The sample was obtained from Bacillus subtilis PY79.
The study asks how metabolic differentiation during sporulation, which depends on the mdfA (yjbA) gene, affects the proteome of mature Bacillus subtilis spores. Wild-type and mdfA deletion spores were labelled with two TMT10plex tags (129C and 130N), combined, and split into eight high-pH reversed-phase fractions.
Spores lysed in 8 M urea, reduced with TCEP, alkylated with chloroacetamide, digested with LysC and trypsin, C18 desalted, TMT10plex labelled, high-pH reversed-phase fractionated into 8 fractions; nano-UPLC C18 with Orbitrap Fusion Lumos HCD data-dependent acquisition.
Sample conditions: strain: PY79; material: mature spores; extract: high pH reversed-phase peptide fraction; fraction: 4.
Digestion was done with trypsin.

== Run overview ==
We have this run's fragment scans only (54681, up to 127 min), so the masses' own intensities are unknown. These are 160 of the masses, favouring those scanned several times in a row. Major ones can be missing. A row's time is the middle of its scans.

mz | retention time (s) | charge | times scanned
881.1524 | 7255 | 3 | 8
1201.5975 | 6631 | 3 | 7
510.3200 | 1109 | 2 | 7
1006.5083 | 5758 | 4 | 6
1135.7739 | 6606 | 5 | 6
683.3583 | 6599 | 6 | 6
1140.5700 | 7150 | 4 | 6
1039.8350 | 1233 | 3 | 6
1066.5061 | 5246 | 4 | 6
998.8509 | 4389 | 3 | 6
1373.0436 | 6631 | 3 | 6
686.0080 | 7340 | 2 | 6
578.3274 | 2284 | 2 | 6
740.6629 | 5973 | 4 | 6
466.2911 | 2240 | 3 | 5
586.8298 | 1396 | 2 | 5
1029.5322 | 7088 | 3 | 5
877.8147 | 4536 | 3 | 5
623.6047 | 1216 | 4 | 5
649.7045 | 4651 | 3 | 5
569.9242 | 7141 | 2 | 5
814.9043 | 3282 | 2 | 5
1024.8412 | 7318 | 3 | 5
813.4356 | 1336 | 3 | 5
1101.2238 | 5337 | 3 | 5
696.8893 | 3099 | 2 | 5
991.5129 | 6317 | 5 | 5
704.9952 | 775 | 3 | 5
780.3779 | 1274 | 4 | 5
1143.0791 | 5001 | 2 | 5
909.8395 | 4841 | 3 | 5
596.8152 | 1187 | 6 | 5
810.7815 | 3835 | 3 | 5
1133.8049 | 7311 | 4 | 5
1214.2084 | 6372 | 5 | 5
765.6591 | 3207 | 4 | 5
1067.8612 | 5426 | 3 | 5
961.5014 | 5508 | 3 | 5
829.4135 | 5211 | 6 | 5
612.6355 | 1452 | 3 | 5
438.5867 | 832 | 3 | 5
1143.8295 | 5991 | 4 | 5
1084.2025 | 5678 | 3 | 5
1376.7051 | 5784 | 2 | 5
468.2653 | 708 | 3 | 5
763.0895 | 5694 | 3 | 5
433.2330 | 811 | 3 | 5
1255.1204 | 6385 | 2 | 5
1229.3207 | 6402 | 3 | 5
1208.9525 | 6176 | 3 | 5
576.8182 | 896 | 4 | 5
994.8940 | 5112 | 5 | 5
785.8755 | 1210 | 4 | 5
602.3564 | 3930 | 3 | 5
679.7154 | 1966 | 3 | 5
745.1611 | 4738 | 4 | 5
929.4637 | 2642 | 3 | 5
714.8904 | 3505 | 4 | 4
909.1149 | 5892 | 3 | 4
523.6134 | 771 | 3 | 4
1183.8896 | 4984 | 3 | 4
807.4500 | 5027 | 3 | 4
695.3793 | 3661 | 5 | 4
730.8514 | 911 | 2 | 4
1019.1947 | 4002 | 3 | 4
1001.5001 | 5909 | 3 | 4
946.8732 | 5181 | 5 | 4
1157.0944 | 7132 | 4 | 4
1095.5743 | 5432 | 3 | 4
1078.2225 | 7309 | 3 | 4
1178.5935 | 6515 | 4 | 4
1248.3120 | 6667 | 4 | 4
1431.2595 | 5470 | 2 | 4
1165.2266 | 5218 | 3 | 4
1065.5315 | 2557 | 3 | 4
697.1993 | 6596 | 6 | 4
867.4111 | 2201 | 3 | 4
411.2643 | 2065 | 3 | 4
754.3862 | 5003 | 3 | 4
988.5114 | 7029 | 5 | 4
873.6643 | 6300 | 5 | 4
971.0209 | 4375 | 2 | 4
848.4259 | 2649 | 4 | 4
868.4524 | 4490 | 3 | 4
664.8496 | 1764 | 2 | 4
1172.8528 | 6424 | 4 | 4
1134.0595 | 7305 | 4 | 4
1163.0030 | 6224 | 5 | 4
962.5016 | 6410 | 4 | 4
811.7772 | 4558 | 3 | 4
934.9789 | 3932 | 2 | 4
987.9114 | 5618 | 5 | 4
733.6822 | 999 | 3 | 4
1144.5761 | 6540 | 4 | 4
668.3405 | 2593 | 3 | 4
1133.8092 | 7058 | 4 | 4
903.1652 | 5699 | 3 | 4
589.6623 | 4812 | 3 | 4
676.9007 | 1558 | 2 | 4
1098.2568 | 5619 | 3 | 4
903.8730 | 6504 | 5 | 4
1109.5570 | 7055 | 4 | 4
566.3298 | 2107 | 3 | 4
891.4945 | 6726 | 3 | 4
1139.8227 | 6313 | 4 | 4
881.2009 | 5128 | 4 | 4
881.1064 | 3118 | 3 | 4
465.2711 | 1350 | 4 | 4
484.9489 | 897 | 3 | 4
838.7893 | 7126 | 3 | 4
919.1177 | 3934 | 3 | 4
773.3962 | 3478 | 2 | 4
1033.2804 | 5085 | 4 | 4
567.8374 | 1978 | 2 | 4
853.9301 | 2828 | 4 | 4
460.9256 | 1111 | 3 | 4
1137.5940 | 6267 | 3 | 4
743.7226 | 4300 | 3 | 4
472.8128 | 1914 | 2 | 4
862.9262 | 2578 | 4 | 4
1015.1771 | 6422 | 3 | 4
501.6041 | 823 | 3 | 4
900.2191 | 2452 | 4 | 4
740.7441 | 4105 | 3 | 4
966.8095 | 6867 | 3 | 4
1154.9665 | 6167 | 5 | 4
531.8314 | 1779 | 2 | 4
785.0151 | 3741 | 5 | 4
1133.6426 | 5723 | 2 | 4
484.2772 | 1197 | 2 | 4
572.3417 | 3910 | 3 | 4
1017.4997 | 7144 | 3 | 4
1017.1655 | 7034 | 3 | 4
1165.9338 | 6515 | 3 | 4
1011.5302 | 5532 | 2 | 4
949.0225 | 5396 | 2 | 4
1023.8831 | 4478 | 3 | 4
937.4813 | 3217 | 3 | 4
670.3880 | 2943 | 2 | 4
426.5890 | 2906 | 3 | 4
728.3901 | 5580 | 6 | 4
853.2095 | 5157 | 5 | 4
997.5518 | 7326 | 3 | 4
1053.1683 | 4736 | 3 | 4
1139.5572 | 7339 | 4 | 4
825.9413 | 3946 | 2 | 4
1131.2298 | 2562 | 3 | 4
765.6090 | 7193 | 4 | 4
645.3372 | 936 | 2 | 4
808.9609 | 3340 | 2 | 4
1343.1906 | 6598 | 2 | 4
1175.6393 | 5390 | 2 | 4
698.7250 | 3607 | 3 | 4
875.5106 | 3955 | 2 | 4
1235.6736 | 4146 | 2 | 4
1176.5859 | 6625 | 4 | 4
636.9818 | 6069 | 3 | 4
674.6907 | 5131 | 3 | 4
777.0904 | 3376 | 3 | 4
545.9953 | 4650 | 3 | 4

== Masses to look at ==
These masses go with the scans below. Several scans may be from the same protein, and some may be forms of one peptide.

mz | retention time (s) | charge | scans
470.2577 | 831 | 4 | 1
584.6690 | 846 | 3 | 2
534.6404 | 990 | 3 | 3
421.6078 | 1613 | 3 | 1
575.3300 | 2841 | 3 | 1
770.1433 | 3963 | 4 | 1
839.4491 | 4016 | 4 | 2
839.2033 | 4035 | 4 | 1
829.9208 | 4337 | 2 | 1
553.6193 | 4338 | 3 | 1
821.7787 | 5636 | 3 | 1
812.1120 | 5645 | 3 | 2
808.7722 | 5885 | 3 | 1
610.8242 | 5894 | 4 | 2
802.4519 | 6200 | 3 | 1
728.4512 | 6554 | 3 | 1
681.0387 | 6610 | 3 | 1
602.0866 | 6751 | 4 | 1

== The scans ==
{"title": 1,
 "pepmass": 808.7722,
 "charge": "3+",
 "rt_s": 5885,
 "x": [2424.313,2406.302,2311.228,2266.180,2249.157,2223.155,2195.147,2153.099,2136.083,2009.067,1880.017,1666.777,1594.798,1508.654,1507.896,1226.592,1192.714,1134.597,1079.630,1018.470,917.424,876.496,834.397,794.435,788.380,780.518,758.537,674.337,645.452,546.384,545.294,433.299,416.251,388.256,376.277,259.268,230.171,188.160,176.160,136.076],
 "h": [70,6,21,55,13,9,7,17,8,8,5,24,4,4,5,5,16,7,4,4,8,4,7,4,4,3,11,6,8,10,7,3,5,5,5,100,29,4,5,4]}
Peak labels: 230.171 intact tag; 388.256 a(1); 416.251 b(1); 545.294 b(2); 546.384 y(3); 645.452 y(4); 674.337 b(3); 758.537 y(5); 788.380 b(5); 917.424 b(6); 1018.470 b(7); 1192.714 y(9); 1507.896 y(12); 1666.777 b(13); 1880.017 y(16); 2009.067 y(17); 2424.313 parent
Proposed peptide: [TMT6plex]-WEEGGETLTPSLDLVGK[TMT6plex]I with a sodium ion in place of a proton (+21.982 Da); the site is not settled - probable
Protein: Alkyl hydroperoxide reductase C (ahpC, P80239)

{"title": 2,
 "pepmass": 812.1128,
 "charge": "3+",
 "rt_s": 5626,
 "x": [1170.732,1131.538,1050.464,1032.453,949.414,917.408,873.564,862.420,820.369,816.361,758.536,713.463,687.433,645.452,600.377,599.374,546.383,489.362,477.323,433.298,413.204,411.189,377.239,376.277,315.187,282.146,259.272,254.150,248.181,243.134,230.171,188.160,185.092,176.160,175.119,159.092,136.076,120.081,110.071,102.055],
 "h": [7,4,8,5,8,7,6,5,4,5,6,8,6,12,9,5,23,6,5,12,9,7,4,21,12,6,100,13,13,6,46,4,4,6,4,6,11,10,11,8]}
Compared with scan 1, this peptide measures about 10.02 Da heavier. The peaks in common include scan 1's y(3), y(4) and y(5).
Peak labels: 102.055 imm E; 159.092 imm W; 230.171 intact tag; 413.204 internal-PSLD; 489.362 y(2); 546.383 y(3); 645.452 y(4); 758.536 y(5); 820.369 b(5); 873.564 y(6); 949.414 b(6); 1032.453 b(7)-H2O; 1050.464 b(7); 1170.732 y(9)
Proposed peptide: [TMT6plex]-W[Dioxidation]EEGGETLTPSLDLVGK[TMT6plex]I - probable
Protein: Alkyl hydroperoxide reductase C (ahpC, P80239)

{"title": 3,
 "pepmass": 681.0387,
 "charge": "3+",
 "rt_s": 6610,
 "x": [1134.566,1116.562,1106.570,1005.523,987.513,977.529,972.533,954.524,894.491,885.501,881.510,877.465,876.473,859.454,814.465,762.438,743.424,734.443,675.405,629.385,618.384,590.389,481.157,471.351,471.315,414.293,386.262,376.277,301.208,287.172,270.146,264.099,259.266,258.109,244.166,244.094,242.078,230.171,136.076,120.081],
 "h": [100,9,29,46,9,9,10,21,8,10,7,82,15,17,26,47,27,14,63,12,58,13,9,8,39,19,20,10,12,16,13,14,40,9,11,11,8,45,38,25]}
Peak labels: nothing assigned
Proposed peptide: none found

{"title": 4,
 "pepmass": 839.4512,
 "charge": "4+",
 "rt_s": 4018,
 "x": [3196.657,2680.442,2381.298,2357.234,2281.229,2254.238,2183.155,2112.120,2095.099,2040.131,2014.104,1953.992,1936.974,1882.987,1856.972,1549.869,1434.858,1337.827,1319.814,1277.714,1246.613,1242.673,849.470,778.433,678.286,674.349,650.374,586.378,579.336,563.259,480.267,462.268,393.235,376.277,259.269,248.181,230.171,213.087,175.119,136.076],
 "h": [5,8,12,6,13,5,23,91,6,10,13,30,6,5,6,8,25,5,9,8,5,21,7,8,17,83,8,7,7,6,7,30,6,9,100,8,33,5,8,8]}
Peak labels: 136.076 imm Y; 175.119 y(1); 230.171 intact tag; 393.235 b(1); 462.268 y(4); 480.267 b(2); 579.336 b(3); 586.378 internal-LK[TMT6plex]N[Deamidated]; 650.374 b(4); 674.349 y(6); 778.433 b(5); 849.470 b(6); 1242.673 y(12); 1319.814 b(8); 1549.869 b(10); 2281.229 b(17)
Proposed peptide: [TMT6plex]-YSVAQALK[TMT6plex]N[Deamidated]DRYGANAVVIADPDTVSR at M+2 - favoured; [TMT6plex]-YSVAQALK[TMT6plex]NDRYGAN[Deamidated]AVVIADPDTVSR at M+2 - outside chance
Protein: Probable spore germination lipoprotein YlaJ (ylaJ, O07634)

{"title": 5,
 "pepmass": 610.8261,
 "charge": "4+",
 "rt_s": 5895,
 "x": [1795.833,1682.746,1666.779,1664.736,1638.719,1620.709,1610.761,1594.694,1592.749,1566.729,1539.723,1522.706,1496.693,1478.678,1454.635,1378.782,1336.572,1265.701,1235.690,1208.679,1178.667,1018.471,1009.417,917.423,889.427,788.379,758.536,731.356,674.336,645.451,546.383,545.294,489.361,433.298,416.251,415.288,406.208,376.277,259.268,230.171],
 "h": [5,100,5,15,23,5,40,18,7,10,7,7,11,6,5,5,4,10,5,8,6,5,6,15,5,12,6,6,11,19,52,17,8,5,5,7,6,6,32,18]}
Compared with scan 2, this peptide measures about 5.96 Da heavier. The peaks in common include scan 2's y(2), y(3), y(4) and y(5).
Peak labels: 230.171 intact tag; 415.288 internal-GK[TMT6plex]; 416.251 b(1); 489.361 y(2); 545.294 b(2); 546.383 y(3); 645.451 y(4); 674.336 b(3); 731.356 b(4); 758.536 y(5); 788.379 b(5); 889.427 a(6); 917.423 b(6); 1018.471 b(7); 1208.679 y(9); 1664.736 b(13)-H2O; 1682.746 b(13); 1795.833 b(14)
Proposed peptide: [TMT6plex]-WEEGGETLTPSLDLVGK[TMT6plex]I, carrying a potassium ion in place of a proton (+37.956 Da) at an undetermined site - probable
Protein: Alkyl hydroperoxide reductase C (ahpC, P80239)

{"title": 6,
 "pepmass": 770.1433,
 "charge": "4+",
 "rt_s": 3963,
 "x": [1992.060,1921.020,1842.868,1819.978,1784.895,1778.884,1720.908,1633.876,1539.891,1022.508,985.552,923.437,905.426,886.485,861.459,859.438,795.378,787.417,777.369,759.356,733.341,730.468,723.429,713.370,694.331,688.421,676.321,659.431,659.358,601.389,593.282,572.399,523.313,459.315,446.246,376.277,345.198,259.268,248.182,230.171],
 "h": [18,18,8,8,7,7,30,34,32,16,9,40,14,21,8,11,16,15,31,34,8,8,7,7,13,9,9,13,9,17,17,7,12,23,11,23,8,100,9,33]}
Peak labels: 230.171 intact tag; 787.417 b(5)
Proposed peptide: [TMT6plex]-IDEEAMK[TMT6plex]SQRYNFDDLM[Oxidation]VQLR at M+2 - outside chance; [TMT6plex]-IDEEAM[Oxidation]K[TMT6plex]SQRYN[Deamidated]FDDLMVQLR at M+1 - outside chance; [TMT6plex]-IDEEAM[Oxidation]K[TMT6plex]SQRYNFDDLMVQ[Deamidated]LR at M+1 - outside chance
Protein: UPF0702 transmembrane protein YrbG (yrbG, O32050), if the peptide is right

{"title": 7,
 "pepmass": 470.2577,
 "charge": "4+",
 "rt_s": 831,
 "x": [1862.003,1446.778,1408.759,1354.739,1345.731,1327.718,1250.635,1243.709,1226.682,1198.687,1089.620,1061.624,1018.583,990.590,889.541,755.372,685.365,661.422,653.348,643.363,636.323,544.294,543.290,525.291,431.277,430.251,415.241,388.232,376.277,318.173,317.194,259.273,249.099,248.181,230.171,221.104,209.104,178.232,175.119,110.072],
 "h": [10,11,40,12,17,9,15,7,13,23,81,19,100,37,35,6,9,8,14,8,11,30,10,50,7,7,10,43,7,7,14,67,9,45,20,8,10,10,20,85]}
Peak labels: 175.119 y(1); 230.171 intact tag
Proposed peptide: [TMT6plex]-YGANAVVIADPDTVSR at M+1 - uncertain
Protein: Probable spore germination lipoprotein YlaJ (ylaJ, O07634), if the peptide is right

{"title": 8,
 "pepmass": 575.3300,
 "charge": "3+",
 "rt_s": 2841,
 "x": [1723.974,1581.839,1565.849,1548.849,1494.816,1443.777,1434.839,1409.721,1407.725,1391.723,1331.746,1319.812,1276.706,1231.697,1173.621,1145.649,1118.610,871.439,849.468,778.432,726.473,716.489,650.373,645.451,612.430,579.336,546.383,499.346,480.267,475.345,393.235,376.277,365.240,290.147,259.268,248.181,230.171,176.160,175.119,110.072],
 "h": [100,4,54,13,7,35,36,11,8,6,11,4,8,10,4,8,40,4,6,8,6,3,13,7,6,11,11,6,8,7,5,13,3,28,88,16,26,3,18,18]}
Peak labels: 175.119 y(1); 230.171 intact tag; 290.147 y(2); 365.240 a(1); 393.235 b(1); 480.267 b(2); 579.336 b(3); 650.373 b(4); 778.432 b(5); 849.468 b(6); 1145.649 y(8); 1319.812 b(8); 1331.746 y(10); 1434.839 b(9); 1723.974 parent
Proposed peptide: [TMT6plex]-YSVAQALK[TMT6plex]N[Deamidated]DR - secure
Protein: Probable spore germination lipoprotein YlaJ (ylaJ, O07634)

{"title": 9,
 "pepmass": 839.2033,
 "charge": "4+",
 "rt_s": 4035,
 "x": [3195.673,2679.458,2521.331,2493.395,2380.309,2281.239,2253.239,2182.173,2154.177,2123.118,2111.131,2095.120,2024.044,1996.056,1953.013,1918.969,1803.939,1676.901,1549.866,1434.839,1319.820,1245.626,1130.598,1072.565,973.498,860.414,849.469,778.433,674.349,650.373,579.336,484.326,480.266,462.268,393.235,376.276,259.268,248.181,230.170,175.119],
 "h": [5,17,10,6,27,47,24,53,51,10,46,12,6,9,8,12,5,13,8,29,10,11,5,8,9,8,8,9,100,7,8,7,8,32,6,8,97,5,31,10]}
Peak labels: 175.119 y(1); 230.170 intact tag; 393.235 b(1); 462.268 y(4); 480.266 b(2); 579.336 b(3); 650.373 b(4); 674.349 y(6); 778.433 b(5); 849.469 b(6); 860.414 y(8); 973.498 y(9); 1072.565 y(10); 1319.820 b(8); 1434.839 b(9); 1549.866 b(10); 1676.901 parent²⁺; 1803.939 y(17); 1918.969 y(18); 2111.131 b(15); 2154.177 a(16); 2182.173 b(16); 2253.239 a(17); 2281.239 b(17); 2380.309 b(18); 2493.395 b(19); 2679.458 b(21)
Proposed peptide: [TMT6plex]-YSVAQALK[TMT6plex]N[Deamidated]DRYGANAVVIADPDTVSR at M+1 - probable
Protein: Probable spore germination lipoprotein YlaJ (ylaJ, O07634)

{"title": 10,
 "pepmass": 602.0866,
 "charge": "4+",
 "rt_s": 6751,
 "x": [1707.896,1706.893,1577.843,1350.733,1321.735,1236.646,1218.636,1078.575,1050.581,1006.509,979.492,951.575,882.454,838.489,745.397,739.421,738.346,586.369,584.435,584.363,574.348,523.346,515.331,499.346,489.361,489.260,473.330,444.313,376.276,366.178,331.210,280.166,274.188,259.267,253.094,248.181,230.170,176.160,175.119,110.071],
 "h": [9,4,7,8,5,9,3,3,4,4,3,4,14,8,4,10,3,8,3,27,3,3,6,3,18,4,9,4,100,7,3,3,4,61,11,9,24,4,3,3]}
Peak labels: 110.071 imm H; 175.119 y(1); 230.170 intact tag; 331.210 y(3); 515.331 y(5); 586.369 y(6); 745.397 b(5); 882.454 b(6); 1050.581 a(8); 1078.575 b(8); 1218.636 b(10)-H2O; 1236.646 b(10); 1577.843 b(13); 1706.893 b(14)
Proposed peptide: [TMT6plex]-EISEGHPVTGILDELAAIVGR - secure
Protein: Probable spore germination lipoprotein YlaJ (ylaJ, O07634)

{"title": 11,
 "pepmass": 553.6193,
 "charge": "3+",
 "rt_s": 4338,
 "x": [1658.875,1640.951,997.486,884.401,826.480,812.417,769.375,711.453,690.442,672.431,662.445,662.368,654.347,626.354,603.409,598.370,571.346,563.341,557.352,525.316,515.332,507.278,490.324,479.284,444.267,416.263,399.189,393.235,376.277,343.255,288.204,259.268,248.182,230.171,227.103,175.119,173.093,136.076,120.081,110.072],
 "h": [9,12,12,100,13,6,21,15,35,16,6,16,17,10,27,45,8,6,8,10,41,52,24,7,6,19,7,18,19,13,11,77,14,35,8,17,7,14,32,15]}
Peak labels: 120.081 imm F; 136.076 imm Y; 175.119 y(1); 230.171 intact tag; 288.204 y(2); 393.235 b(1); 416.263 y(3); 479.284 a(2); 507.278 b(2); 515.332 y(4); 598.370 y(5)-CH4SO; 626.354 a(3); 654.347 b(3); 662.368 y(5); 711.453 y(6)-CH4SO; 769.375 b(4); 826.480 y(7)-CH4SO; 884.401 b(5); 997.486 b(6)
Proposed peptide: [TMT6plex]-YNFDDLM[Oxidation]VQLR - secure
Protein: UPF0702 transmembrane protein YrbG (yrbG, O32050)

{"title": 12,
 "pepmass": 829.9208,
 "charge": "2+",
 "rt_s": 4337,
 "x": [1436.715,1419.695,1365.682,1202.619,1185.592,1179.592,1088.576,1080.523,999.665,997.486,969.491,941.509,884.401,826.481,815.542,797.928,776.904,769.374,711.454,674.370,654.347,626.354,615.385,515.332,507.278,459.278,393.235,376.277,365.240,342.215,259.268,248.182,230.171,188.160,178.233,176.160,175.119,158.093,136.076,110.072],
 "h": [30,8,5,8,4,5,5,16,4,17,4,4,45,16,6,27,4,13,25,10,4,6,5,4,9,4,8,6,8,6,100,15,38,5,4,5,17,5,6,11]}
The same neutral mass as scan 11, in a different charge state and at about the same time. The peaks in common include that scan's b(1), b(2), b(3), b(4), b(5), b(6), y(1) and y(4).
Peak labels: 136.076 imm Y; 158.093 y(1)-NH3; 175.119 y(1); 230.171 intact tag; 365.240 a(1); 393.235 b(1); 507.278 b(2); 515.332 y(4); 626.354 a(3); 654.347 b(3); 711.454 y(6)-CH4SO; 769.374 b(4); 797.928 parent-CH4SO²⁺; 826.481 y(7)-CH4SO; 884.401 b(5); 941.509 y(8)-CH4SO; 969.491 a(6); 997.486 b(6); 1080.523 b(7)-CH4SO; 1088.576 y(9)-CH4SO; 1179.592 b(8)-CH4SO; 1202.619 y(10)-CH4SO
Proposed peptide: [TMT6plex]-YNFDDLM[Oxidation]VQLR - secure
Protein: UPF0702 transmembrane protein YrbG (yrbG, O32050)

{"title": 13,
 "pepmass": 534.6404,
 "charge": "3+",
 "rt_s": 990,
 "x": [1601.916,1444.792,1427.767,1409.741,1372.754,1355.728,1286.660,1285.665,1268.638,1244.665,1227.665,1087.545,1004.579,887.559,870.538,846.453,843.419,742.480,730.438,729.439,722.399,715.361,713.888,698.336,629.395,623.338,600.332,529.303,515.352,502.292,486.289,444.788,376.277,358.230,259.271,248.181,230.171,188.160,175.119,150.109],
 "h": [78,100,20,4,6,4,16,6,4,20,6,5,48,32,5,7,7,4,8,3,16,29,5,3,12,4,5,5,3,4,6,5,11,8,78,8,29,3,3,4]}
Peak labels: 230.171 intact tag; 358.230 b(1); 376.277 y(1); 486.289 b(2); 515.352 y(2)-NH3; 600.332 b(3); 629.395 y(3)-NH3; 698.336 b(4)-NH3; 715.361 b(4); 742.480 y(4)-NH3; 843.419 b(5); 870.538 y(5)-NH3; 887.559 y(5); 1227.665 y(8)-NH3; 1601.916 parent
Proposed peptide: [TMT6plex]-QQNDQLNRK[TMT6plex] - secure
Protein: Probable spore germination lipoprotein YlaJ (ylaJ, O07634)

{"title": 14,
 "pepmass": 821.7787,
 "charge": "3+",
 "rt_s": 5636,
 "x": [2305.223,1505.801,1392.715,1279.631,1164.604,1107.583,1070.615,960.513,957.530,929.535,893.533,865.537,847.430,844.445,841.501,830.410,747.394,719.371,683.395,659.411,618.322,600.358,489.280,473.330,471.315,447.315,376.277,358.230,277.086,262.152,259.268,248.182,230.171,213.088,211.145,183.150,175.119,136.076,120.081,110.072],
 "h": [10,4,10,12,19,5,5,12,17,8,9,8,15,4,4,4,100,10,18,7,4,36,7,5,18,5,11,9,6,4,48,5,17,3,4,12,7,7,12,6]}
Peak labels: 120.081 imm F; 175.119 y(1); 183.150 internal-PL-CO; 211.145 internal-PL; 230.171 intact tag; 262.152 y(2); 277.086 internal-EM[Oxidation]; 358.230 b(1); 471.315 b(2); 489.280 y(4); 600.358 b(3); 618.322 y(5); 683.395 b(4)-CH4SO; 719.371 y(6); 747.394 b(4); 830.410 y(7)-NH3; 844.445 b(5); 847.430 y(7); 893.533 b(6)-CH4SO; 929.535 a(6); 957.530 b(6); 960.513 y(8); 1070.615 b(7); 1107.583 y(9); 1164.604 y(10); 1279.631 y(11); 1392.715 y(12); 1505.801 y(13)
Proposed peptide: [TMT6plex]-QLEM[Oxidation]PLIIDGFIQTENLSR at M+1 - secure
Protein: UPF0702 transmembrane protein YrbG (yrbG, O32050)

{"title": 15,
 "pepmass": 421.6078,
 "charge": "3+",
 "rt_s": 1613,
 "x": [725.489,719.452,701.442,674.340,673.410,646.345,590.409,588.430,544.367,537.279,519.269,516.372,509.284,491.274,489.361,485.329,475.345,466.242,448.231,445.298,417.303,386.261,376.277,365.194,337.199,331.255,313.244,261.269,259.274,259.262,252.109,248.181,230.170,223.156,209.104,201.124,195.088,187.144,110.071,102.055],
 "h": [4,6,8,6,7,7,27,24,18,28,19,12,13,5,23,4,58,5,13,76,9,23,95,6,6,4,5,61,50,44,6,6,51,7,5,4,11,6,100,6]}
Peak labels: 102.055 imm E; 223.156 b(2)²⁺; 230.170 intact tag; 376.277 y(1); 417.303 a(2); 445.298 b(2); 489.361 y(2); 516.372 a(3); 544.367 b(3); 590.409 y(3); 673.410 b(4); 701.442 y(4)-H2O; 719.452 y(4)
Proposed peptide: SK[TMT6plex]VETIK[TMT6plex] - secure
Protein: Probable spore germination lipoprotein YlaJ (ylaJ, O07634)

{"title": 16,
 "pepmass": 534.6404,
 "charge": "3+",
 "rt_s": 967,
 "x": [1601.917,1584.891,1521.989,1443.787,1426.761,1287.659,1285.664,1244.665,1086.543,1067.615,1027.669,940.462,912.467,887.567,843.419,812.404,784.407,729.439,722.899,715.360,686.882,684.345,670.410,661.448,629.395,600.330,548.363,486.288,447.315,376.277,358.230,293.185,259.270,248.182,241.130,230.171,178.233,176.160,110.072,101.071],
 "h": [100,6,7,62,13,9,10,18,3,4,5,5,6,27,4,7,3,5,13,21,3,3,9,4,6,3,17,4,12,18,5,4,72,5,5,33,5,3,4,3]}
Same precursor as scan 13 and at about the same time. Recurring here: that scan's b(1), b(2), b(3), b(4), b(5), y(1) and y(5).
Peak labels: 101.071 imm Q; 230.171 intact tag; 358.230 b(1); 376.277 y(1); 486.288 b(2); 600.330 b(3); 629.395 y(3)-NH3; 715.360 b(4); 843.419 b(5); 887.567 y(5); 1601.917 parent
Proposed peptide: [TMT6plex]-QQNDQLNRK[TMT6plex] - secure
Protein: Probable spore germination lipoprotein YlaJ (ylaJ, O07634)

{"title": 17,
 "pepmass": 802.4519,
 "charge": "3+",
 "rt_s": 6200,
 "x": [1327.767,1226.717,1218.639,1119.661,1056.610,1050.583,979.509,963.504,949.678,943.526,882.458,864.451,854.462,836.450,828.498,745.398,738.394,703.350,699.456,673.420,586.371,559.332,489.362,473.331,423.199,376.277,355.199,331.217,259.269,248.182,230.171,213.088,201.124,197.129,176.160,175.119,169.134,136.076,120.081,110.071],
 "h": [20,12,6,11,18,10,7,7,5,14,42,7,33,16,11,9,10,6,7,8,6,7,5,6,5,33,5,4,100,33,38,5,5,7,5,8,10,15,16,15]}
The same neutral mass as scan 10, at another charge, but 9 min earlier. Shared peaks include that scan's b(5), b(6), y(1) and y(6).
Peak labels: 110.071 imm H; 175.119 y(1); 230.171 intact tag; 331.217 a(1); 355.199 internal-PVTG; 559.332 b(3); 586.371 y(6); 699.456 y(7); 745.398 b(5); 828.498 y(8); 854.462 a(6); 864.451 b(6)-H2O; 882.458 b(6); 943.526 y(9); 979.509 b(7); 1056.610 y(10); 1218.639 b(10)-H2O; 1226.717 y(12); 1327.767 y(13)
Proposed peptide: [TMT6plex]-EISEGHPVTGILDELAAIVGR - probable
Protein: Probable spore germination lipoprotein YlaJ (ylaJ, O07634)

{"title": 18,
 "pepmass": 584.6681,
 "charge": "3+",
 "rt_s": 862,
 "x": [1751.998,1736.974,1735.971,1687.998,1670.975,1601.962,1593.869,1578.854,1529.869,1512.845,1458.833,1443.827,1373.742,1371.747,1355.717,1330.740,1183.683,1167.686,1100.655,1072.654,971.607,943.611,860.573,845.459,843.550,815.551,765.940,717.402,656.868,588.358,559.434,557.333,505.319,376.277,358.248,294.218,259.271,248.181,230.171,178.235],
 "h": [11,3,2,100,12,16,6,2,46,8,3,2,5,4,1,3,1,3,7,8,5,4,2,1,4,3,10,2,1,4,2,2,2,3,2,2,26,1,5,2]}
Peak labels: 230.171 intact tag; 294.218 b(1)²⁺; 358.248 b(2)²⁺; 376.277 y(1); 505.319 y(2); 559.434 a(1); 588.358 y(3)-CH4SO; 717.402 y(4)-CH4SO; 815.551 a(3); 843.550 b(3); 845.459 y(5)-CH4SO; 943.611 a(4); 971.607 b(4); 1072.654 a(5); 1100.655 b(5); 1183.683 b(6)-CH4SO; 1751.998 parent
Proposed peptide: [TMT6plex]-K[TMT6plex]QQQEM[Oxidation]EK[TMT6plex] - probable
Protein: Probable spore germination lipoprotein YlaJ (ylaJ, O07634)

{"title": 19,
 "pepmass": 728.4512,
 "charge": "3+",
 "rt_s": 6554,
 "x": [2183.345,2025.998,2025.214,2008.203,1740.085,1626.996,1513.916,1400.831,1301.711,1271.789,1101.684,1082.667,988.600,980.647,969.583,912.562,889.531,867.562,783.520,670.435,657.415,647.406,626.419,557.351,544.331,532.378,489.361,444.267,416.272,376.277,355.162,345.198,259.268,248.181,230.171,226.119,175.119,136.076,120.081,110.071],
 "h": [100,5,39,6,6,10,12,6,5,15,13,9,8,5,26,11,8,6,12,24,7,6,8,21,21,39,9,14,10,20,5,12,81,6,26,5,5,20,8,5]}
Peak labels: 175.119 y(1); 230.171 intact tag; 345.198 b(1); 416.272 a(2); 444.267 b(2); 532.378 y(2); 557.351 b(3); 647.406 y(3); 670.435 b(4); 783.520 b(5); 889.531 y(5); 912.562 b(6); 969.583 b(7); 988.600 y(6); 1082.667 b(8); 1101.684 y(7); 1271.789 y(9); 1400.831 y(10); 1513.916 y(11); 1626.996 y(12); 1740.085 y(13); 2183.345 parent
Proposed peptide: [TMT6plex]-DVIILEGILVLEDK[TMT6plex]R - secure
Protein: Uridine kinase (udk, O32033)

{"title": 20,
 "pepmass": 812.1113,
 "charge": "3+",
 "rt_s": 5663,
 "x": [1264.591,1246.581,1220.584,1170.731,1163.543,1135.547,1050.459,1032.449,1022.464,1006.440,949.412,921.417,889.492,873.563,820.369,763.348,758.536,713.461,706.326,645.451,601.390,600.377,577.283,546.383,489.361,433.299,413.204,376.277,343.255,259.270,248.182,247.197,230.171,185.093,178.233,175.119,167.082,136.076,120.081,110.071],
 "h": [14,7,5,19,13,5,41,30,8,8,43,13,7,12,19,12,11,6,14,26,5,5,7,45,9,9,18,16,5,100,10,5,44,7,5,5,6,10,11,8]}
Same precursor as scan 2. Shared peaks include that scan's b(6), b(7), y(2), y(3), y(4), y(5), y(6) and y(9).
Peak labels: 167.082 internal-PS-H2O; 185.093 internal-PS; 230.171 intact tag; 413.204 internal-PSLD; 489.361 y(2); 546.383 y(3); 577.283 b(2); 645.451 y(4); 706.326 b(3); 758.536 y(5); 763.348 b(4); 820.369 b(5); 873.563 y(6); 921.417 a(6); 949.412 b(6); 1022.464 a(7); 1032.449 b(7)-H2O; 1050.459 b(7); 1135.547 a(8); 1163.543 b(8); 1170.731 y(9); 1246.581 b(9)-H2O; 1264.591 b(9)
Proposed peptide: [TMT6plex]-W[Dioxidation]EEGGETLTPSLDLVGK[TMT6plex]I - probable
Protein: Alkyl hydroperoxide reductase C (ahpC, P80239)

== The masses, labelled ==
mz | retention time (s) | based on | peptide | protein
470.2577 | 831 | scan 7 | [TMT6plex]-YGANAVVIADPDTVSR at M+1 (only a guess) | ylaJ, if the peptide is right
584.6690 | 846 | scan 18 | [TMT6plex]-K[TMT6plex]QQQEM[Oxidation]EK[TMT6plex] | ylaJ
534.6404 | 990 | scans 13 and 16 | [TMT6plex]-QQNDQLNRK[TMT6plex] | ylaJ
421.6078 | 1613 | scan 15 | SK[TMT6plex]VETIK[TMT6plex] | ylaJ
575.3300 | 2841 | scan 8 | [TMT6plex]-YSVAQALK[TMT6plex]N[Deamidated]DR | ylaJ
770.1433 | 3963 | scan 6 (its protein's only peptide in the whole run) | [TMT6plex]-IDEEAMK[TMT6plex]SQRYNFDDLM[Oxidation]VQLR at M+2 (only a guess) | yrbG, if the peptide is right (rests on one peptide)
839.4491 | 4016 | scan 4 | [TMT6plex]-YSVAQALK[TMT6plex]N[Deamidated]DRYGANAVVIADPDTVSR at M+2 (uncertain) | ylaJ
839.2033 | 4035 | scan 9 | [TMT6plex]-YSVAQALK[TMT6plex]N[Deamidated]DRYGANAVVIADPDTVSR at M+1 | ylaJ
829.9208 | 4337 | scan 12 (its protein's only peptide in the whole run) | [TMT6plex]-YNFDDLM[Oxidation]VQLR | yrbG (rests on one peptide)
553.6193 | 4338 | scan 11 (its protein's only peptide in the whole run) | [TMT6plex]-YNFDDLM[Oxidation]VQLR | yrbG (rests on one peptide)
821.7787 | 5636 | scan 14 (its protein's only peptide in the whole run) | [TMT6plex]-QLEM[Oxidation]PLIIDGFIQTENLSR at M+1 | yrbG (rests on one peptide)
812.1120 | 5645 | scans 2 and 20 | [TMT6plex]-W[Dioxidation]EEGGETLTPSLDLVGK[TMT6plex]I | ahpC
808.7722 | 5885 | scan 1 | [TMT6plex]-WEEGGETLTPSLDLVGK[TMT6plex]I with a sodium ion in place of a proton (+21.982 Da); the site is not settled | ahpC
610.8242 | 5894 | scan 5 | [TMT6plex]-WEEGGETLTPSLDLVGK[TMT6plex]I with a potassium ion in place of a proton (+37.956 Da); the site is not settled | ahpC
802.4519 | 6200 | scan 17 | [TMT6plex]-EISEGHPVTGILDELAAIVGR | ylaJ
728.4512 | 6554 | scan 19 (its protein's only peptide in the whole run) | [TMT6plex]-DVIILEGILVLEDK[TMT6plex]R | udk (rests on one peptide)
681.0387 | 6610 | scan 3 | unknown | -
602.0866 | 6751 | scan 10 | [TMT6plex]-EISEGHPVTGILDELAAIVGR | ylaJ

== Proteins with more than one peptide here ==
- Scans 4, 8, 9, 10, 13, 15, 16, 17 and 18: 6 peptides of Probable spore germination lipoprotein YlaJ (ylaJ, O07634). These scans cover residues 98-131, 138-158 and 178-193 of its 209 residues. Scan 7 may belong here too.
- Scans 11, 12 and 14: 2 peptides of UPF0702 transmembrane protein YrbG (yrbG, O32050). These scans cover residues 113-123 and 157-175 of its 218 residues. Scan 6 may belong here too.